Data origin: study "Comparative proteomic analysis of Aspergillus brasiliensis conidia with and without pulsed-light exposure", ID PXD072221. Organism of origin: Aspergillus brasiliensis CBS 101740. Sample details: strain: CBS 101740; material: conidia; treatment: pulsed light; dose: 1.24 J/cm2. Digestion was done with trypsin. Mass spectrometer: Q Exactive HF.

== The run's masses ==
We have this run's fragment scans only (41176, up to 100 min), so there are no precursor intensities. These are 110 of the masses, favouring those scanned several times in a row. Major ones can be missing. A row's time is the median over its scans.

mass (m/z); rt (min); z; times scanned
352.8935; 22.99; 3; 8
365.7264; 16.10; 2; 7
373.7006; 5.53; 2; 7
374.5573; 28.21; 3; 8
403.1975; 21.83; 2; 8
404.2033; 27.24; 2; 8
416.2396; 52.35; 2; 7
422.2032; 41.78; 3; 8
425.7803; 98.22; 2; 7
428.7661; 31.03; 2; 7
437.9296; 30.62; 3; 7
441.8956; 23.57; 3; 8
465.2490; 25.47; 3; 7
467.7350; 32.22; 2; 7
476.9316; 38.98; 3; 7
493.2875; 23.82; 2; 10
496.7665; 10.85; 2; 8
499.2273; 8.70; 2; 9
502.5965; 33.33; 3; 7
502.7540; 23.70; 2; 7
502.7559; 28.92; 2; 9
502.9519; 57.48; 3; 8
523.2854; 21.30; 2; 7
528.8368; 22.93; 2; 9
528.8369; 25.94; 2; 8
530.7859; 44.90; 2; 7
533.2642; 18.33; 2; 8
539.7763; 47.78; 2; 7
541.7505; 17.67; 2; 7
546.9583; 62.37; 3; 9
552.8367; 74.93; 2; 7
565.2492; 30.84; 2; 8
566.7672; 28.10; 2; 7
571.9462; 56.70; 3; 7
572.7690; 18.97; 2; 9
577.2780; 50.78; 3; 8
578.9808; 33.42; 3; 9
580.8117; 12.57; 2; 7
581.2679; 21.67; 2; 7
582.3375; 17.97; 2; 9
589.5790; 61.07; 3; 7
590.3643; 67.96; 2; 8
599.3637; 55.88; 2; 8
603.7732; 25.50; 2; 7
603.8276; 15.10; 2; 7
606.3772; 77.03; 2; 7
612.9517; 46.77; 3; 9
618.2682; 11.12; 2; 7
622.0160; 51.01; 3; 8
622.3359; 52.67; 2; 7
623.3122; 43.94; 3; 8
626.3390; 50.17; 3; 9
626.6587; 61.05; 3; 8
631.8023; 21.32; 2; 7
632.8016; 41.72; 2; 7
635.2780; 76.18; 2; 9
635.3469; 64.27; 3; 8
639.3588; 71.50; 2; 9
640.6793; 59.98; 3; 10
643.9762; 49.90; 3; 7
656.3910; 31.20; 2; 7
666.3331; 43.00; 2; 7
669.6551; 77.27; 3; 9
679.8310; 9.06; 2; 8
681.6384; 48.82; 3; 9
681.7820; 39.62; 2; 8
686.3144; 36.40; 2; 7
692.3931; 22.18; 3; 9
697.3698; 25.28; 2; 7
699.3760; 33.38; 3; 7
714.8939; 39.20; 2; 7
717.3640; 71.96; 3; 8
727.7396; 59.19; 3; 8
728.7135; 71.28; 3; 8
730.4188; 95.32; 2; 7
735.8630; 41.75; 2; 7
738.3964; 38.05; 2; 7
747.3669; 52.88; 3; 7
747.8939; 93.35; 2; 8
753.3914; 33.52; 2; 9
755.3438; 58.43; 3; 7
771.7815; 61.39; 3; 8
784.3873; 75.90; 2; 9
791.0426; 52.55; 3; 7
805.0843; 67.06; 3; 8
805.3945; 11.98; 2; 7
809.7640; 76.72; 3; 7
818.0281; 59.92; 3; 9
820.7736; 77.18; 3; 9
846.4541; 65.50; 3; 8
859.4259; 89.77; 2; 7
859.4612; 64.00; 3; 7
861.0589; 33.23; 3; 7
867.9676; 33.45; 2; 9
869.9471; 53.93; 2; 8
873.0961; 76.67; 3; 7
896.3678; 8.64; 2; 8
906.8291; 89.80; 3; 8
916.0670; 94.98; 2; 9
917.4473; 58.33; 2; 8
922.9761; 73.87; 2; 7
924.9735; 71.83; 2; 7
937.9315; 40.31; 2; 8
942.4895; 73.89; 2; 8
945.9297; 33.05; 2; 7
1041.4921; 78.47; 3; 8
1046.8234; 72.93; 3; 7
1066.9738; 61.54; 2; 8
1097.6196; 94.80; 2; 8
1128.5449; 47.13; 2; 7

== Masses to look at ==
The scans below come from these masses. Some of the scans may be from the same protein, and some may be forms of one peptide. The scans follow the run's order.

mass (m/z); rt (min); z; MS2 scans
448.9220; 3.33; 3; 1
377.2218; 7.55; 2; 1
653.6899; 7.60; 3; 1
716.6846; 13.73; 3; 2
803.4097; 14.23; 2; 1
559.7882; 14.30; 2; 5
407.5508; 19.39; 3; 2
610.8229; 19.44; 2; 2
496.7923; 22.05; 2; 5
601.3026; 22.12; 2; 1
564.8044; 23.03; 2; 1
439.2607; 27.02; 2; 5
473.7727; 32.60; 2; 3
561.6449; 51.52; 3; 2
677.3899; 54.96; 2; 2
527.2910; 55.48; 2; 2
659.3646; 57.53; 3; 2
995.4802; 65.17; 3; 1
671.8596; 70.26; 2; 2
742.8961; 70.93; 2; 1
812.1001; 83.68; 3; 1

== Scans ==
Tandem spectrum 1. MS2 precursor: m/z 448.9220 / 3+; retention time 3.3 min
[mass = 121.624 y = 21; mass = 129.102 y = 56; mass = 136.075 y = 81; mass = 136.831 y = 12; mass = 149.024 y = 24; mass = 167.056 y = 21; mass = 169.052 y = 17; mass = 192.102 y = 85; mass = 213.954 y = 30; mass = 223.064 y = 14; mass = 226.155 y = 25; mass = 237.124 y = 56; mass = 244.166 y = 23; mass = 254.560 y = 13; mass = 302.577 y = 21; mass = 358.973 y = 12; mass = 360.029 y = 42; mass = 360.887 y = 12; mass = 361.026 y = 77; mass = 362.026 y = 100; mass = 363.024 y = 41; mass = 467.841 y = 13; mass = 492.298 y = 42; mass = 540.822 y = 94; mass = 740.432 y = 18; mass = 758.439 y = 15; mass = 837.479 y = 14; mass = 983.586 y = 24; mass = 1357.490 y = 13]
Top hit: YTPPKKEEKPK
Conf.: fairly confident
Marked peaks: 540.822 y9^2; 136.075 immonium Y; 129.102 y1-H2O; 237.124 a2; 492.298 y8^2; 226.155 y2-H2O; 983.586 y8; 244.166 y2; 740.432 y6-H2O; 758.439 y6; 360.887 y9^3

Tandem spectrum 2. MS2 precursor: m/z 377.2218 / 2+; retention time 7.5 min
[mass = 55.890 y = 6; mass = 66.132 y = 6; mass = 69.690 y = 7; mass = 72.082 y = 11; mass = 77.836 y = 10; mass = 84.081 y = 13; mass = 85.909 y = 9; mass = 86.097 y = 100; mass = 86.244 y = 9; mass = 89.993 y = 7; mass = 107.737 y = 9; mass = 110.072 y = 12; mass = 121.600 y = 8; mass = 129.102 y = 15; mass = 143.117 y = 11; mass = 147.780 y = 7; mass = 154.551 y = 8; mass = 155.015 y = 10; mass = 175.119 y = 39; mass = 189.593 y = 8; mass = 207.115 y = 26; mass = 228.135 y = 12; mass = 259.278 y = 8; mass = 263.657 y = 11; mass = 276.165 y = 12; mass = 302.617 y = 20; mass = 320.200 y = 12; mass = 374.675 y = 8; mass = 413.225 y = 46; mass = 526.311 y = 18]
Top hit: GGLIHTR
Conf.: confident
Marked peaks: 86.097 immonium L/I; 413.225 y3; 175.119 y1; 526.311 y4; 110.072 immonium H; 276.165 y2; 228.135 b3; 320.200 y5^2; 263.657 y4^2

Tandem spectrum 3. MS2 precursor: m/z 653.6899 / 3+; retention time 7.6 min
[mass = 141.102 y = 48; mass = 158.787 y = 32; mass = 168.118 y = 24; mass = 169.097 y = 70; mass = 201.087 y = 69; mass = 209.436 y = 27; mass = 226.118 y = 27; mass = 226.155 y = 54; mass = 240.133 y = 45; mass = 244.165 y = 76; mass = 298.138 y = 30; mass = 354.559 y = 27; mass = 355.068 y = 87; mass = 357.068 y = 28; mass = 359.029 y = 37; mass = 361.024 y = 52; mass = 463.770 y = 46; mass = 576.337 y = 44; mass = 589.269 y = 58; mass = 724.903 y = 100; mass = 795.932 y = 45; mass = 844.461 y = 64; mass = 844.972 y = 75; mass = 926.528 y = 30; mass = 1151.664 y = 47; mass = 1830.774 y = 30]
Top hit: EAAPAAPAEPKPAEEKKPK
Conf.: fairly confident
Marked peaks: 724.903 y13^2; 244.165 y2; 169.097 internal AP; 201.087 b2; 844.461 y16^2; 226.155 y2-H2O; 141.102 internal AP-CO; 1151.664 y10; 463.770 y8^2; 795.932 y15^2; 240.133 internal AAP; 576.337 y10^2; 298.138 internal PAE; 926.528 y8

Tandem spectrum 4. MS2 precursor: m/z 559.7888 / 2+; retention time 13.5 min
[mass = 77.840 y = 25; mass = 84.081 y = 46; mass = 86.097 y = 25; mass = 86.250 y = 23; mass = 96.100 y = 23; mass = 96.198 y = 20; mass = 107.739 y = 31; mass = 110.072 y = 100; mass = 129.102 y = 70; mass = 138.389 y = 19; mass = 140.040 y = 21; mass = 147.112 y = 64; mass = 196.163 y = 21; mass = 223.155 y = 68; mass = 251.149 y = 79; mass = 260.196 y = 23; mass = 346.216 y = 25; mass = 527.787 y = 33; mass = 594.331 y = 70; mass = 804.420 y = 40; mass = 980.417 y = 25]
Top hit: no reliable match

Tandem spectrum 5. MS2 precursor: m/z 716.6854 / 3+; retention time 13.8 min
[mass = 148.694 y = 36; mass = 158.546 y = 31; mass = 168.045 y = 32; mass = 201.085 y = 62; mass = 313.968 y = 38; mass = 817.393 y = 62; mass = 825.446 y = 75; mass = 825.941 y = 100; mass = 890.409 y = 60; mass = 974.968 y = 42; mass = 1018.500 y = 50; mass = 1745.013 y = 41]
Top hit: AEEGKTSVEQAKDTAQGEAAK
Conf.: tentative
Marked peaks: 201.085 b2; 817.393 y16^2; 890.409 y9; 1018.500 y10

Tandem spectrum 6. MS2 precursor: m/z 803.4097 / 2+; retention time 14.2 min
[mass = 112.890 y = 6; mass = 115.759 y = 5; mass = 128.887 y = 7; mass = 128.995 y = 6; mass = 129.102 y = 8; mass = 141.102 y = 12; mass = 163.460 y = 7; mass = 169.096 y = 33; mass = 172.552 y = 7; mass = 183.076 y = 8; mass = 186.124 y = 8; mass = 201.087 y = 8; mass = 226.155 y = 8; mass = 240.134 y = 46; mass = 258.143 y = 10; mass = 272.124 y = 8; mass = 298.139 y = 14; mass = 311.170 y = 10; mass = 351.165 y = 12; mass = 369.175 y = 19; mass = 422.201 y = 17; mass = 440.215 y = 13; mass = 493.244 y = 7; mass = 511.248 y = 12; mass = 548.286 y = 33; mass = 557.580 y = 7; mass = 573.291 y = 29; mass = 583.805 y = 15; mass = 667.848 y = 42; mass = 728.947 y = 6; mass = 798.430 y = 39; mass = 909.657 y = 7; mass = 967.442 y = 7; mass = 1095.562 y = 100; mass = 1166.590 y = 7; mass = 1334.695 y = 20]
Relative to scan 3, this peptide measures about 353.24 Da lighter. Shared peaks include scan 3's b2. Moved by the same mass, divided by the ion's charge: scan 3's y8 to 573.291 (y5 here), y10 to 798.430 (y7 here), y13^2 to 548.286 (y10^2 here), y16^2 to 667.848 (y13^2 here).
Top hit: EAAPAAPAEPKPAEEK
Conf.: fairly confident
Marked peaks: 1095.562 y10; 240.134 internal AAP; 667.848 y13^2; 798.430 y7; 169.096 internal AP; 548.286 y10^2; 573.291 y5; 1334.695 y13; 369.175 b4; 422.201 b5-H2O; 583.805 y11^2; 298.139 internal PAE; 440.215 b5; 511.248 b6; 141.102 internal AP-CO; 351.165 b4-H2O; 258.143 y2-H2O; 311.170 internal AAPA; 201.087 b2; 272.124 b3; 226.155 internal PK; 129.102 y1-H2O; 183.076 b2-H2O; 493.244 b6-H2O; 1166.590 y11

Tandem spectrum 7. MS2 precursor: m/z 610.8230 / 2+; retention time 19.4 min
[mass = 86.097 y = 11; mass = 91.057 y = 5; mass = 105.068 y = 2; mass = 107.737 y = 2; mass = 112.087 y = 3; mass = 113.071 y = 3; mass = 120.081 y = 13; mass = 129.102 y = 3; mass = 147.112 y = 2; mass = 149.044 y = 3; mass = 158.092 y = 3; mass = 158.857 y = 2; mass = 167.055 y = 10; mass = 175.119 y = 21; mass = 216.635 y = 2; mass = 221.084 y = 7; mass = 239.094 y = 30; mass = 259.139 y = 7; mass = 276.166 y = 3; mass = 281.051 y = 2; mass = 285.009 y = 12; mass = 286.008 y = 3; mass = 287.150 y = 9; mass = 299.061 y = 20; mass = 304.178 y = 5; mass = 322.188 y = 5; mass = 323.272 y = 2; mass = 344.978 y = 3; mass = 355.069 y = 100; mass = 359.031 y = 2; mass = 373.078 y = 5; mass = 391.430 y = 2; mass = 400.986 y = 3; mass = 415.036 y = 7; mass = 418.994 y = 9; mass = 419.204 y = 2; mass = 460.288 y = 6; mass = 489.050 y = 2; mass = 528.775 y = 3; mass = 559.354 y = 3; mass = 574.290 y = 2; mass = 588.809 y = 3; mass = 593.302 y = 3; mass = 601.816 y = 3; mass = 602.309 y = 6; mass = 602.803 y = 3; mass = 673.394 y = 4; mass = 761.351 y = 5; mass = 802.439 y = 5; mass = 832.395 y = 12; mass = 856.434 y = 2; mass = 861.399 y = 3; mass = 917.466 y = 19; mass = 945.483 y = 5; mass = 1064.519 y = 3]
Top hit: FRDENVAITR
Conf.: confident
Marked peaks: 175.119 y1; 917.466 y8; 120.081 immonium F; 832.395 b7; 86.097 immonium L/I; 287.150 b2-NH3; 259.139 y2-NH3; 602.309 prec-NH3^2; 460.288 y4; 802.439 y7; 945.483 b8; 761.351 b6; 304.178 b2; 673.394 y6; 601.816 prec-H2O^2; 158.092 y1-NH3; 276.166 y2; 528.775 y9-NH3^2; 112.087 immonium R-NH3; 559.354 y5; 419.204 b3

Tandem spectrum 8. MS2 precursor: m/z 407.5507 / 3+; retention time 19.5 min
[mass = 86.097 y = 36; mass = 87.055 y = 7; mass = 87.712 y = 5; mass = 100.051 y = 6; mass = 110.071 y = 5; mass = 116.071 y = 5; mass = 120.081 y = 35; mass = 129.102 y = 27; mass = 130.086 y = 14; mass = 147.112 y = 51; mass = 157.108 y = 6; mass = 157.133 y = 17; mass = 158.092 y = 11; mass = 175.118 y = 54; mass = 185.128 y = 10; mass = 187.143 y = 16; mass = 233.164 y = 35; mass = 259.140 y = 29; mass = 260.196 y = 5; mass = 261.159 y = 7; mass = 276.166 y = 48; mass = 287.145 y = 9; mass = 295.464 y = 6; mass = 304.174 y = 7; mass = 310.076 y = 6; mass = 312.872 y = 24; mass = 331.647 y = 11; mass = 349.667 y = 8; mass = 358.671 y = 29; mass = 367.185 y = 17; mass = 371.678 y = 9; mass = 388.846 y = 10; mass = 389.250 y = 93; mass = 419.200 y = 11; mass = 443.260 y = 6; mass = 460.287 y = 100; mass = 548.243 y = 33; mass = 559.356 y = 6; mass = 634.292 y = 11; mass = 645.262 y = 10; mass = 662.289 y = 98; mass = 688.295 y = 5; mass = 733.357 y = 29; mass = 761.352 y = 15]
Same neutral mass as scan 7, at another charge and at about the same time. Shared peaks include that scan's b2, b3, b6, y1, y2, y4 and y5.
Top hit: FRDENVAITR
Conf.: confident
Marked peaks: 460.287 y4; 662.289 b5; 389.250 y3; 175.118 y1; 276.166 y2; 86.097 immonium L/I; 120.081 immonium F; 548.243 b4; 259.140 y2-NH3; 733.357 a6; 157.133 internal AI-CO; 761.352 b6; 634.292 a5; 419.200 b3; 158.092 y1-NH3; 331.647 b5^2; 185.128 internal AI; 645.262 b5-NH3; 287.145 b2-NH3; 304.174 b2; 87.055 immonium N; 443.260 y4-NH3; 559.356 y5; 157.108 y1-H2O

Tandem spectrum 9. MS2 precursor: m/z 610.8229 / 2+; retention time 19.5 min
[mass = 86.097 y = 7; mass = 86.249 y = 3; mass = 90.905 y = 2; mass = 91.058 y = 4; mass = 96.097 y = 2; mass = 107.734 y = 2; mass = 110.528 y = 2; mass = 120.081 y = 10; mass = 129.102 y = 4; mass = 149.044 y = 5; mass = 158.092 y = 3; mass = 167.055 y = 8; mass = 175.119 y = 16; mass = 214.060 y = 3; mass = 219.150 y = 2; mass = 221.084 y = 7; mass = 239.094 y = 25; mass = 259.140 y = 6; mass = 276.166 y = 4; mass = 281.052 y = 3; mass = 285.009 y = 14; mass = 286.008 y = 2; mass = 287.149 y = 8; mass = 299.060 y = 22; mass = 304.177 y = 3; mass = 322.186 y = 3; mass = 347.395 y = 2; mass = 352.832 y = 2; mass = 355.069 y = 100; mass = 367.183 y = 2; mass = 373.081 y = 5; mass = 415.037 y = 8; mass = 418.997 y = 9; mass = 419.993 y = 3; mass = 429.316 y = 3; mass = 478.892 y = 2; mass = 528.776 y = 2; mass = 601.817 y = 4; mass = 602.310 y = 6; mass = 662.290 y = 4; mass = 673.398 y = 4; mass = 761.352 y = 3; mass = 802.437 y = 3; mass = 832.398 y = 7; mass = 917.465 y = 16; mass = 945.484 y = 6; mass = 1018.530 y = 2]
The same precursor as scan 7 and at about the same time. Recurring here: scan 7's b6, b7, b8, y1, y2, y6, y7 and y8.
Top hit: FRDENVAITR
Conf.: confident
Marked peaks: 175.119 y1; 917.465 y8; 120.081 immonium F; 287.149 b2-NH3; 832.398 b7; 86.097 immonium L/I; 945.484 b8; 602.310 prec-NH3^2; 259.140 y2-NH3; 673.398 y6; 662.290 b5; 601.817 prec-H2O^2; 276.166 y2; 802.437 y7; 304.177 b2; 158.092 y1-NH3; 761.352 b6; 528.776 y9-NH3^2

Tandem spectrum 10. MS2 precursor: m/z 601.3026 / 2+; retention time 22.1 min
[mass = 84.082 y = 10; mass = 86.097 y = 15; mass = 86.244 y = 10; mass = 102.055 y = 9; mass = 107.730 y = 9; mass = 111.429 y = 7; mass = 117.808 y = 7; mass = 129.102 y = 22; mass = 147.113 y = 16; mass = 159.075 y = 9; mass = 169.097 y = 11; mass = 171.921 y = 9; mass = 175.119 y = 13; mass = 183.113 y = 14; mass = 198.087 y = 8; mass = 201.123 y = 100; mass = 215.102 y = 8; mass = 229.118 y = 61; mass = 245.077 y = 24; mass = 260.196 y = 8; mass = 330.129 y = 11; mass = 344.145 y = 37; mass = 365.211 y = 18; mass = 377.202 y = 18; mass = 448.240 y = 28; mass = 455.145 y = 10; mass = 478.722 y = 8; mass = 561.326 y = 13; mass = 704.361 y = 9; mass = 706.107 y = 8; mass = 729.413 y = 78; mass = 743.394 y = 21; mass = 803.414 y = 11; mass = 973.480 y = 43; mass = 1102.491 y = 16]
Top hit: VEDEPAIATEK
Conf.: confident
Marked peaks: 201.123 a2; 729.413 y7; 229.118 b2; 973.480 y9; 344.145 b3; 448.240 y4; 245.077 internal ED; 129.102 y1-H2O; 377.202 y3; 365.211 y7^2; 147.113 y1; 86.097 immonium L/I; 561.326 y5; 169.097 internal PA; 84.082 immonium K-NH3; 102.055 immonium E

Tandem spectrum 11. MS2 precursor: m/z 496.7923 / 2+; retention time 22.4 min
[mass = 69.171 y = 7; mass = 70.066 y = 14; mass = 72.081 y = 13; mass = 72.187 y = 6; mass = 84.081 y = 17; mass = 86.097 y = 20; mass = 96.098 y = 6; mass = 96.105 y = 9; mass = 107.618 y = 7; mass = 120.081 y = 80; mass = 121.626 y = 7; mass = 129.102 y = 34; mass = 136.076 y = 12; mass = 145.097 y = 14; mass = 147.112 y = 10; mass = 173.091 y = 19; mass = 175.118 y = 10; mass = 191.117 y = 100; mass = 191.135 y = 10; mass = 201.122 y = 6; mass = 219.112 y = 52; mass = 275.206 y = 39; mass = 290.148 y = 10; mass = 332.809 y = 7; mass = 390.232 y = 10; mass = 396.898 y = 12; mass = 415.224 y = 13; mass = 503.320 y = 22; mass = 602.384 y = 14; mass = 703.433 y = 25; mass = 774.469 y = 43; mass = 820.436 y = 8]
Top hit: AFATVLDKK
Conf.: confident
Marked peaks: 191.117 a2; 120.081 immonium F; 219.112 b2; 774.469 y7; 275.206 y2; 129.102 y1-H2O; 703.433 y6; 503.320 y4; 86.097 immonium L/I; 173.091 internal AT; 84.081 immonium K-NH3; 145.097 internal AT-CO; 602.384 y5; 415.224 b8-NH3^2; 72.081 immonium V; 390.232 y3; 290.148 b3; 147.112 y1; 201.122 internal TV

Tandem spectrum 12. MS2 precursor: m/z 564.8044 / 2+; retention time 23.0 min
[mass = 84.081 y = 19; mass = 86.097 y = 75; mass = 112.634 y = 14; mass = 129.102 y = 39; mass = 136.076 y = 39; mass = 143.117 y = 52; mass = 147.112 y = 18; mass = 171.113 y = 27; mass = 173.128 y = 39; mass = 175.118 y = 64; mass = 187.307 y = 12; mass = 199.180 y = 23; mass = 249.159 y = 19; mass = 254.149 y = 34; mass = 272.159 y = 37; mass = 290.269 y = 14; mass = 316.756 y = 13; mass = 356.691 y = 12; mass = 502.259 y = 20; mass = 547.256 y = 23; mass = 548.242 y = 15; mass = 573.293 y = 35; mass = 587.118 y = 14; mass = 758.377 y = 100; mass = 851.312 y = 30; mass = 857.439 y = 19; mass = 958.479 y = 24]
Top hit: GITVGQAPTER
Conf.: confident
Marked peaks: 758.377 y7; 86.097 immonium L/I; 175.118 y1; 143.117 a2; 272.159 b3; 573.293 y5; 254.149 b3-H2O; 171.113 b2; 958.479 y9; 502.259 y4; 857.439 y8

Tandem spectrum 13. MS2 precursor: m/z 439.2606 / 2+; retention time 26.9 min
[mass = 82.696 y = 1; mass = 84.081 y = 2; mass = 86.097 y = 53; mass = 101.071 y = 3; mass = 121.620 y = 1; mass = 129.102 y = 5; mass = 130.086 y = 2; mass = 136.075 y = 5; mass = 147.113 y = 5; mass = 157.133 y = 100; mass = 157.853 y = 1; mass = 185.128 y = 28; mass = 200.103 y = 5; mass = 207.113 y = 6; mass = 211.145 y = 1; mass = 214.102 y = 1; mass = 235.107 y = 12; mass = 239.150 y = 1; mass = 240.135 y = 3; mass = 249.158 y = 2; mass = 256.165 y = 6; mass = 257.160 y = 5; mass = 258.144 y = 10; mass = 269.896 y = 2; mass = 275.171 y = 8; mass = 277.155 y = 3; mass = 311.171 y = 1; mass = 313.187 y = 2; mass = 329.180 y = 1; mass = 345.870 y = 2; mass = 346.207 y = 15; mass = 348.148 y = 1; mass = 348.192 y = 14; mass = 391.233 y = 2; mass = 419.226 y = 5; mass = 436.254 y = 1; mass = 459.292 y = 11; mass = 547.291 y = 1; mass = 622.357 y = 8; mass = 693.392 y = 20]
Top hit: AIAYLAQK
Conf.: confident
Marked peaks: 157.133 a2; 86.097 immonium L/I; 185.128 b2; 693.392 y6; 346.207 y3; 348.192 internal IAY; 235.107 internal AY; 459.292 y4; 258.144 y2-NH3; 275.171 y2; 622.357 y5; 207.113 internal AY-CO; 256.165 b3; 147.113 y1; 419.226 b4; 200.103 internal AQ; 257.160 y2-H2O; 136.075 immonium Y; 129.102 y1-H2O; 101.071 immonium Q; 277.155 internal YL; 84.081 immonium K-NH3; 313.187 internal LAQ; 249.158 internal YL-CO; 130.086 y1-NH3; 391.233 a4; 329.180 y3-NH3

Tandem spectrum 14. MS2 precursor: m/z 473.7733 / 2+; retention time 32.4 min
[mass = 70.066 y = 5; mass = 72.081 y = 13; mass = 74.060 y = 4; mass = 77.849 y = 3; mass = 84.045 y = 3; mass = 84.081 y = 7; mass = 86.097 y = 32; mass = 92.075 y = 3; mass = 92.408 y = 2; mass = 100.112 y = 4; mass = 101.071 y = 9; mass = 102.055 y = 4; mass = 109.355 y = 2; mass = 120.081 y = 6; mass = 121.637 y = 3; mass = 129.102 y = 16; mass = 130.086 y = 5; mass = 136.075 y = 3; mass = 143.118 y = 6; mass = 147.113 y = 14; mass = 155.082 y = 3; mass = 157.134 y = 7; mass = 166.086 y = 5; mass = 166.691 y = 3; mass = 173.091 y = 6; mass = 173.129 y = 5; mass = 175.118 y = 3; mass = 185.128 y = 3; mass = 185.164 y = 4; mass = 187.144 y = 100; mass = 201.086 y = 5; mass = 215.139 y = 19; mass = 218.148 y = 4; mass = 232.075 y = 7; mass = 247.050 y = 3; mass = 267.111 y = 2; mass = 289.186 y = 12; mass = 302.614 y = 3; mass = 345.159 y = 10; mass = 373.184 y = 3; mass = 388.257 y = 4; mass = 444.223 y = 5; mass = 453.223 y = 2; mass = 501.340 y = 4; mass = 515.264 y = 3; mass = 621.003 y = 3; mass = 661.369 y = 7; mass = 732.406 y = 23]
Top hit: TIAC(+57.02)LVAAK
Conf.: confident
Marked peaks: 187.144 a2; 86.097 immonium L/I; 732.406 y7; 215.139 b2; 129.102 y1-H2O; 147.113 y1; 72.081 immonium V; 289.186 y3; 345.159 internal IAC(+57.02); 84.081 immonium K-NH3; 232.075 internal AC(+57.02); 661.369 y6; 157.134 internal IA-CO; 130.086 y1-NH3; 218.148 y2; 501.340 y5; 388.257 y4; 74.060 a1; 185.128 internal IA

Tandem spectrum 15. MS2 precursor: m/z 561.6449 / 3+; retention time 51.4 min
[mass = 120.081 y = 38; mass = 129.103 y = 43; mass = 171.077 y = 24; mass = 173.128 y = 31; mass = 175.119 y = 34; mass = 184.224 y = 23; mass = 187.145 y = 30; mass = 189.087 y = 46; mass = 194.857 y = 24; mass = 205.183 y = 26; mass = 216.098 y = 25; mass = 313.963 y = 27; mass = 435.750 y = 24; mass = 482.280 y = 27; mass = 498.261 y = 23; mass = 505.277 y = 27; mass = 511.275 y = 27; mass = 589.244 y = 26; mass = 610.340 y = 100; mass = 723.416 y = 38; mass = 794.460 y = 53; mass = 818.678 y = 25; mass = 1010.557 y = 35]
Top hit: STTTLGLSQALGAHLGR
Conf.: fairly confident
Marked peaks: 610.340 y6; 794.460 y8; 189.087 b2; 723.416 y7; 175.119 y1; 482.280 y4; 505.277 y10^2; 216.098 internal SQ; 171.077 b2-H2O

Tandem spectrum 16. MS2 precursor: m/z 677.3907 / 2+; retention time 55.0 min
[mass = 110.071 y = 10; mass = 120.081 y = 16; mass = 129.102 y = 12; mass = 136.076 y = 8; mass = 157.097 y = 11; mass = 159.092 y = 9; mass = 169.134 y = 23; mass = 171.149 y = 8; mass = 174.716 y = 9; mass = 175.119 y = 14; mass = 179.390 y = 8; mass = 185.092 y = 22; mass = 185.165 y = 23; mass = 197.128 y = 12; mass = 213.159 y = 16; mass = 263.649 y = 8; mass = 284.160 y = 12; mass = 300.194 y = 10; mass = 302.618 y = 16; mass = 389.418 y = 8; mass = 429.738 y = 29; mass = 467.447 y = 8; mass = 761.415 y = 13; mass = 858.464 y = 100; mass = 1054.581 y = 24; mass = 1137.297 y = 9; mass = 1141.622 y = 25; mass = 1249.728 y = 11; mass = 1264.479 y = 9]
Top hit: LVSPVPSDIAISR
Conf.: fairly confident
Marked peaks: 858.464 y8; 429.738 y8^2; 1141.622 y11; 1054.581 y10; 169.134 internal PV-CO; 185.165 a2; 185.092 internal SP; 213.159 b2; 175.119 y1; 761.415 y7; 284.160 internal VSP; 197.128 internal PV; 157.097 internal SP-CO; 300.194 b3

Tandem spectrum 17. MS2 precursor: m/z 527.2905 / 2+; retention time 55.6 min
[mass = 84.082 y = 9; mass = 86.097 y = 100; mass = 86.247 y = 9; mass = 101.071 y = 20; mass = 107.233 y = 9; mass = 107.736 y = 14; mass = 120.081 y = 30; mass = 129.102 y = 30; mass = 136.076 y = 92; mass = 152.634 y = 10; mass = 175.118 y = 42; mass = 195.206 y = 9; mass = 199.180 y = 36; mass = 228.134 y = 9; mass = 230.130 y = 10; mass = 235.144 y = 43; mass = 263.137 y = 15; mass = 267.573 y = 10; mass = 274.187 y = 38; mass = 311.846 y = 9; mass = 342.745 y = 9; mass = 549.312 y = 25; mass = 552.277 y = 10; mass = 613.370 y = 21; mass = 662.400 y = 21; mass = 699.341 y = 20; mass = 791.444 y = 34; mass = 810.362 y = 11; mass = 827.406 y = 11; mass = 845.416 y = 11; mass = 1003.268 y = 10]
Top hit: VYEIGAVFR
Conf.: fairly confident
Other candidates: LLQFYDVR (doubtful)
The fragments do not clearly separate these candidates.
Marked peaks (top candidate): 86.097 immonium L/I; 136.076 immonium Y; 235.144 a2; 175.118 y1; 791.444 y7; 120.081 immonium F; 549.312 y5; 662.400 y6; 263.137 b2; 228.134 internal GAV

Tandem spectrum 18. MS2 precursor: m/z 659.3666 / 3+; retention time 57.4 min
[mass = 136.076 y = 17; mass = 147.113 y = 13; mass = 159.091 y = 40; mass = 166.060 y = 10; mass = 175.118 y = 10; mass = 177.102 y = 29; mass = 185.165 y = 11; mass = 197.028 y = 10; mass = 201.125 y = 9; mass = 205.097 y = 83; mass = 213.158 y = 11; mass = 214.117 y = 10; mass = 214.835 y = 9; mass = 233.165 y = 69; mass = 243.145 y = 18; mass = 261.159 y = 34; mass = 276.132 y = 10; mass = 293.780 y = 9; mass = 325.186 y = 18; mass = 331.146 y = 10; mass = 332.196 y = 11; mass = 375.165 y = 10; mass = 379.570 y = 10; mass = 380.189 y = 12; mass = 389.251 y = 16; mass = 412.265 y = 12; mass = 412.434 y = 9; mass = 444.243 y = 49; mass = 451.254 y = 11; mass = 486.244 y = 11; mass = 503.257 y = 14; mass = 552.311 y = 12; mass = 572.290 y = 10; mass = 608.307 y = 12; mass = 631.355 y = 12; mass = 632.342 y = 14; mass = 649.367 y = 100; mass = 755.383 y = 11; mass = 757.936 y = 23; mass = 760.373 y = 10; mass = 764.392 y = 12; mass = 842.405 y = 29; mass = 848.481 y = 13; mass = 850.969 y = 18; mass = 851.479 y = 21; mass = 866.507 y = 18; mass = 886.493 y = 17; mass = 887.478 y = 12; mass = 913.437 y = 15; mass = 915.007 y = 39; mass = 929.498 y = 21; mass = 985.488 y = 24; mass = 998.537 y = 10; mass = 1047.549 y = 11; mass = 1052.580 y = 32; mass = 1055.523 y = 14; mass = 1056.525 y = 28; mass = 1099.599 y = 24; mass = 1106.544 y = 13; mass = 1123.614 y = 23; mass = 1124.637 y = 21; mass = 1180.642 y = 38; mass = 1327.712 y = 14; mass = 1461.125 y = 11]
Top hit: FGAWTRPLLGLDPYNKK
Conf.: confident
Marked peaks: 649.367 y5; 205.097 b2; 159.091 immonium W; 915.007 y16^2; 177.102 a2; 1099.599 b10; 757.936 y13^2; 851.479 y14^2 isotope; 929.498 b8; 325.186 y5^2; 243.145 internal NK; 850.969 y14^2; 886.493 y15^2; 136.076 immonium Y; 389.251 y3; 1327.712 b12; 632.342 y5-NH3; 503.257 internal PYNK; 147.113 y1; 764.392 y6; 552.311 y4; 375.165 internal PYN; 276.132 b3

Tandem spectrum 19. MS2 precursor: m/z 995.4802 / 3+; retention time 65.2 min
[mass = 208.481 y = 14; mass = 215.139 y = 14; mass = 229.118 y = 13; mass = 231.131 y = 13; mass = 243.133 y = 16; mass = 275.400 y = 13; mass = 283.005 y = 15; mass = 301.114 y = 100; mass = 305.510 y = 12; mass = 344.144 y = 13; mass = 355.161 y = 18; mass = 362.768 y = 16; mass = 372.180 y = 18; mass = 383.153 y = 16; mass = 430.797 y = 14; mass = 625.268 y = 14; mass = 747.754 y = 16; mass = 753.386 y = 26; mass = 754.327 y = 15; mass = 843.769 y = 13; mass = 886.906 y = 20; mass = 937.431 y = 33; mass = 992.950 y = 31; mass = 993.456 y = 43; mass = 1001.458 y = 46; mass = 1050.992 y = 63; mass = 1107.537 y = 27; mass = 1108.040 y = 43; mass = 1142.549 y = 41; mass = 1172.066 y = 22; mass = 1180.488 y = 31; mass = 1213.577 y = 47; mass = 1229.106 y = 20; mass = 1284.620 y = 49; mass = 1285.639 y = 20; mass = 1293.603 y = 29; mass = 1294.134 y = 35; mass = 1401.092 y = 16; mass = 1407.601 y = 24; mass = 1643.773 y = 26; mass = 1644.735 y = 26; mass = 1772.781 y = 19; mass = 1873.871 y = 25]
Top hit: ANDVELELVQTESNSAAAFNQSAEYRK
Conf.: fairly confident
Marked peaks: 301.114 b3; 1050.992 y19^2; 1284.620 y11; 1213.577 y10; 1001.458 y18^2; 993.456 y18-NH3^2 isotope; 1108.040 y20^2 isotope; 1142.549 y9; 937.431 y17^2; 992.950 y18-NH3^2; 1107.537 y20^2; 753.386 y6; 1643.773 y15; 1873.871 y17; 1172.066 y21^2; 886.906 y16^2; 1772.781 y16; 243.133 internal EL; 383.153 b4-NH3; 754.327 b7-NH3; 625.268 b6-NH3; 215.139 internal EL-CO; 344.144 internal DVE; 229.118 internal VE

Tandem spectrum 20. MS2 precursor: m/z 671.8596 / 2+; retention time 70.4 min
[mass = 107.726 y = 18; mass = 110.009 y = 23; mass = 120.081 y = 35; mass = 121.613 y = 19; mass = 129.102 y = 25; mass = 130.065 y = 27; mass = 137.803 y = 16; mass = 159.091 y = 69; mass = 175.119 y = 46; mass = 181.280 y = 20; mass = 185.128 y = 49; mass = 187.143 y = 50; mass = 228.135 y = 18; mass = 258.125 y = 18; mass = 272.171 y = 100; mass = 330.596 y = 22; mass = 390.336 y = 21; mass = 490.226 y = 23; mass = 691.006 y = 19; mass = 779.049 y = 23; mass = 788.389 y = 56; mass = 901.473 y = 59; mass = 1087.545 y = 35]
Top hit: LAAWINALAEDR
Conf.: confident
Marked peaks: 159.091 immonium W; 901.473 y8; 788.389 y7; 185.128 b2; 175.119 y1; 1087.545 y9; 490.226 y4; 228.135 internal IN; 258.125 internal AW

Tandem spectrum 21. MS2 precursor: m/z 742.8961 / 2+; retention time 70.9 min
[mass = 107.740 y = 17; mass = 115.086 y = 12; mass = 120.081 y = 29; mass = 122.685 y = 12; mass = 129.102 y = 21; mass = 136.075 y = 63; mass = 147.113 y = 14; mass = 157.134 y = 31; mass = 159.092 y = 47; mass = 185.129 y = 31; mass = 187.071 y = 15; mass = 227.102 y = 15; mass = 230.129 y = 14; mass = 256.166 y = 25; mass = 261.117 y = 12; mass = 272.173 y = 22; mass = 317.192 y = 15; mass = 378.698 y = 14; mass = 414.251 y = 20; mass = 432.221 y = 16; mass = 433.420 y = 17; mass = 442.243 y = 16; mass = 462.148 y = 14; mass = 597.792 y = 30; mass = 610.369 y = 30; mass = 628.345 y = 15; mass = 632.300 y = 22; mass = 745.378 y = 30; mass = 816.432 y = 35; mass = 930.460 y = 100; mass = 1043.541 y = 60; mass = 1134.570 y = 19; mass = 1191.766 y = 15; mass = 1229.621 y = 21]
Against scan 20, this peptide measures about 142.07 Da heavier. The peaks in common include scan 20's b2. Moved by the same mass: that scan's y1 to 317.192 (y3 here), y4 to 632.300 (y6 here), y7 to 930.460 (y9 here), y8 to 1043.541 (y10 here), y9 to 1229.621 (y11 here).
Top hit: LAAWINALAEDRAA
Conf.: confident
Marked peaks: 930.460 y9; 1043.541 y10; 159.092 immonium W; 816.432 y8; 157.134 a2; 185.129 b2; 745.378 y7; 256.166 b3; 632.300 y6; 1229.621 y11; 414.251 a4; 442.243 b4; 432.221 y4; 317.192 y3

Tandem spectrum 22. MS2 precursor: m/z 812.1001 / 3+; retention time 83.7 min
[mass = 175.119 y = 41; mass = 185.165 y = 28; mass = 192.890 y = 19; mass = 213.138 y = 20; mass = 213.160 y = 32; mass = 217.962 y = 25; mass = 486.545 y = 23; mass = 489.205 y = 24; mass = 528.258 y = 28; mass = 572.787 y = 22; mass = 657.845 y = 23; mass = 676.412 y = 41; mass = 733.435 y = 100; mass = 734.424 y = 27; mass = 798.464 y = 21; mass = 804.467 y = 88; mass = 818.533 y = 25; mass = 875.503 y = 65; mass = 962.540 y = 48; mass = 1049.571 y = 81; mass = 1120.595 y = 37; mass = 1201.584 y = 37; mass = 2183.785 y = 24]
Top hit: IVSENNFPTAAGLASSAAGFAALVR
Conf.: fairly confident
Marked peaks: 733.435 y7; 804.467 y8; 1049.571 y11; 875.503 y9; 962.540 y10; 175.119 y1; 676.412 y6; 1201.584 b12; 213.160 b2; 185.165 a2

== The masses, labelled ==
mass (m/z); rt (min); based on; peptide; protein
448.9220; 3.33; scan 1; YTPPKKEEKPK; Elongation factor 1-gamma (A0A1L9UBW1)
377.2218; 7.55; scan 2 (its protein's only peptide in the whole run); GGLIHTR; D-lactate dehydrogenase (A0A1L9US50) (rests on one peptide)
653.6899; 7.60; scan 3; EAAPAAPAEPKPAEEKKPK; Elongation factor 1-gamma (A0A1L9UBW1)
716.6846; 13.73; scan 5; AEEGKTSVEQAKDTAQGEAAK (uncertain); Uncharacterized protein (A0A1L9UNT1), if the peptide is right
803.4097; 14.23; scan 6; EAAPAAPAEPKPAEEK; Elongation factor 1-gamma (A0A1L9UBW1)
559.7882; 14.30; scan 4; no label; -
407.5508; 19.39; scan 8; FRDENVAITR; Elongation factor 1-gamma (A0A1L9UBW1)
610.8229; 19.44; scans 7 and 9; FRDENVAITR; Elongation factor 1-gamma (A0A1L9UBW1)
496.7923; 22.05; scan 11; AFATVLDKK; Elongation factor 1-gamma (A0A1L9UBW1)
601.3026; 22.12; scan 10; VEDEPAIATEK; Uncharacterized protein (A0A1L9UNT1)
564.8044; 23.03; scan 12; GITVGQAPTER; C-1-tetrahydrofolate synthase, cytoplasmic (A0A1L9UVK4)
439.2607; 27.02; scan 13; AIAYLAQK; Aspergillus nuclease S(1) (A0A1L9V2S2)
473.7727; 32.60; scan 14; TIAC(+57.02)LVAAK; Elongation factor 1-gamma (A0A1L9UBW1)
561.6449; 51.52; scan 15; STTTLGLSQALGAHLGR; C-1-tetrahydrofolate synthase, cytoplasmic (A0A1L9UVK4)
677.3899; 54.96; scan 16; LVSPVPSDIAISR; C-1-tetrahydrofolate synthase, cytoplasmic (A0A1L9UVK4)
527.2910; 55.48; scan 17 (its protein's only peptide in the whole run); VYEIGAVFR; Aspartate--tRNA ligase, cytoplasmic (A0A1L9UTL1) (rests on one peptide)
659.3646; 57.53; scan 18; FGAWTRPLLGLDPYNKK; Elongation factor 1-gamma (A0A1L9UBW1)
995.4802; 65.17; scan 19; ANDVELELVQTESNSAAAFNQSAEYRK; Elongation factor 1-gamma (A0A1L9UBW1)
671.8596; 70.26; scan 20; LAAWINALAEDR; Aspergillus nuclease S(1) (A0A1L9V2S2)
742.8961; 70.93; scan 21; LAAWINALAEDRAA; Aspergillus nuclease S(1) (A0A1L9V2S2)
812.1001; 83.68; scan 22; IVSENNFPTAAGLASSAAGFAALVR; Diphosphomevalonate decarboxylase (A0A1L9UI63)

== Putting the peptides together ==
- Scans 1, 3, 6, 7, 8, 9, 11, 14, 18 and 19: 8 peptides of Elongation factor 1-gamma (ASPBRDRAFT_132450, A0A1L9UBW1). These scans cover residues 15-50, 113-129, 174-192, 219-229 and 231-249 of its 409 residues.
- Scans 12, 15 and 16: 3 peptides of C-1-tetrahydrofolate synthase, cytoplasmic (ASPBRDRAFT_116680, A0A1L9UVK4). These scans cover residues 307-319, 382-398 and 538-548 of its 939 residues.
- Scans 13, 20 and 21: 3 peptides of Aspergillus nuclease S(1) (ASPBRDRAFT_167619, A0A1L9V2S2). These scans cover residues 28-35 and 284-297 of its 310 residues.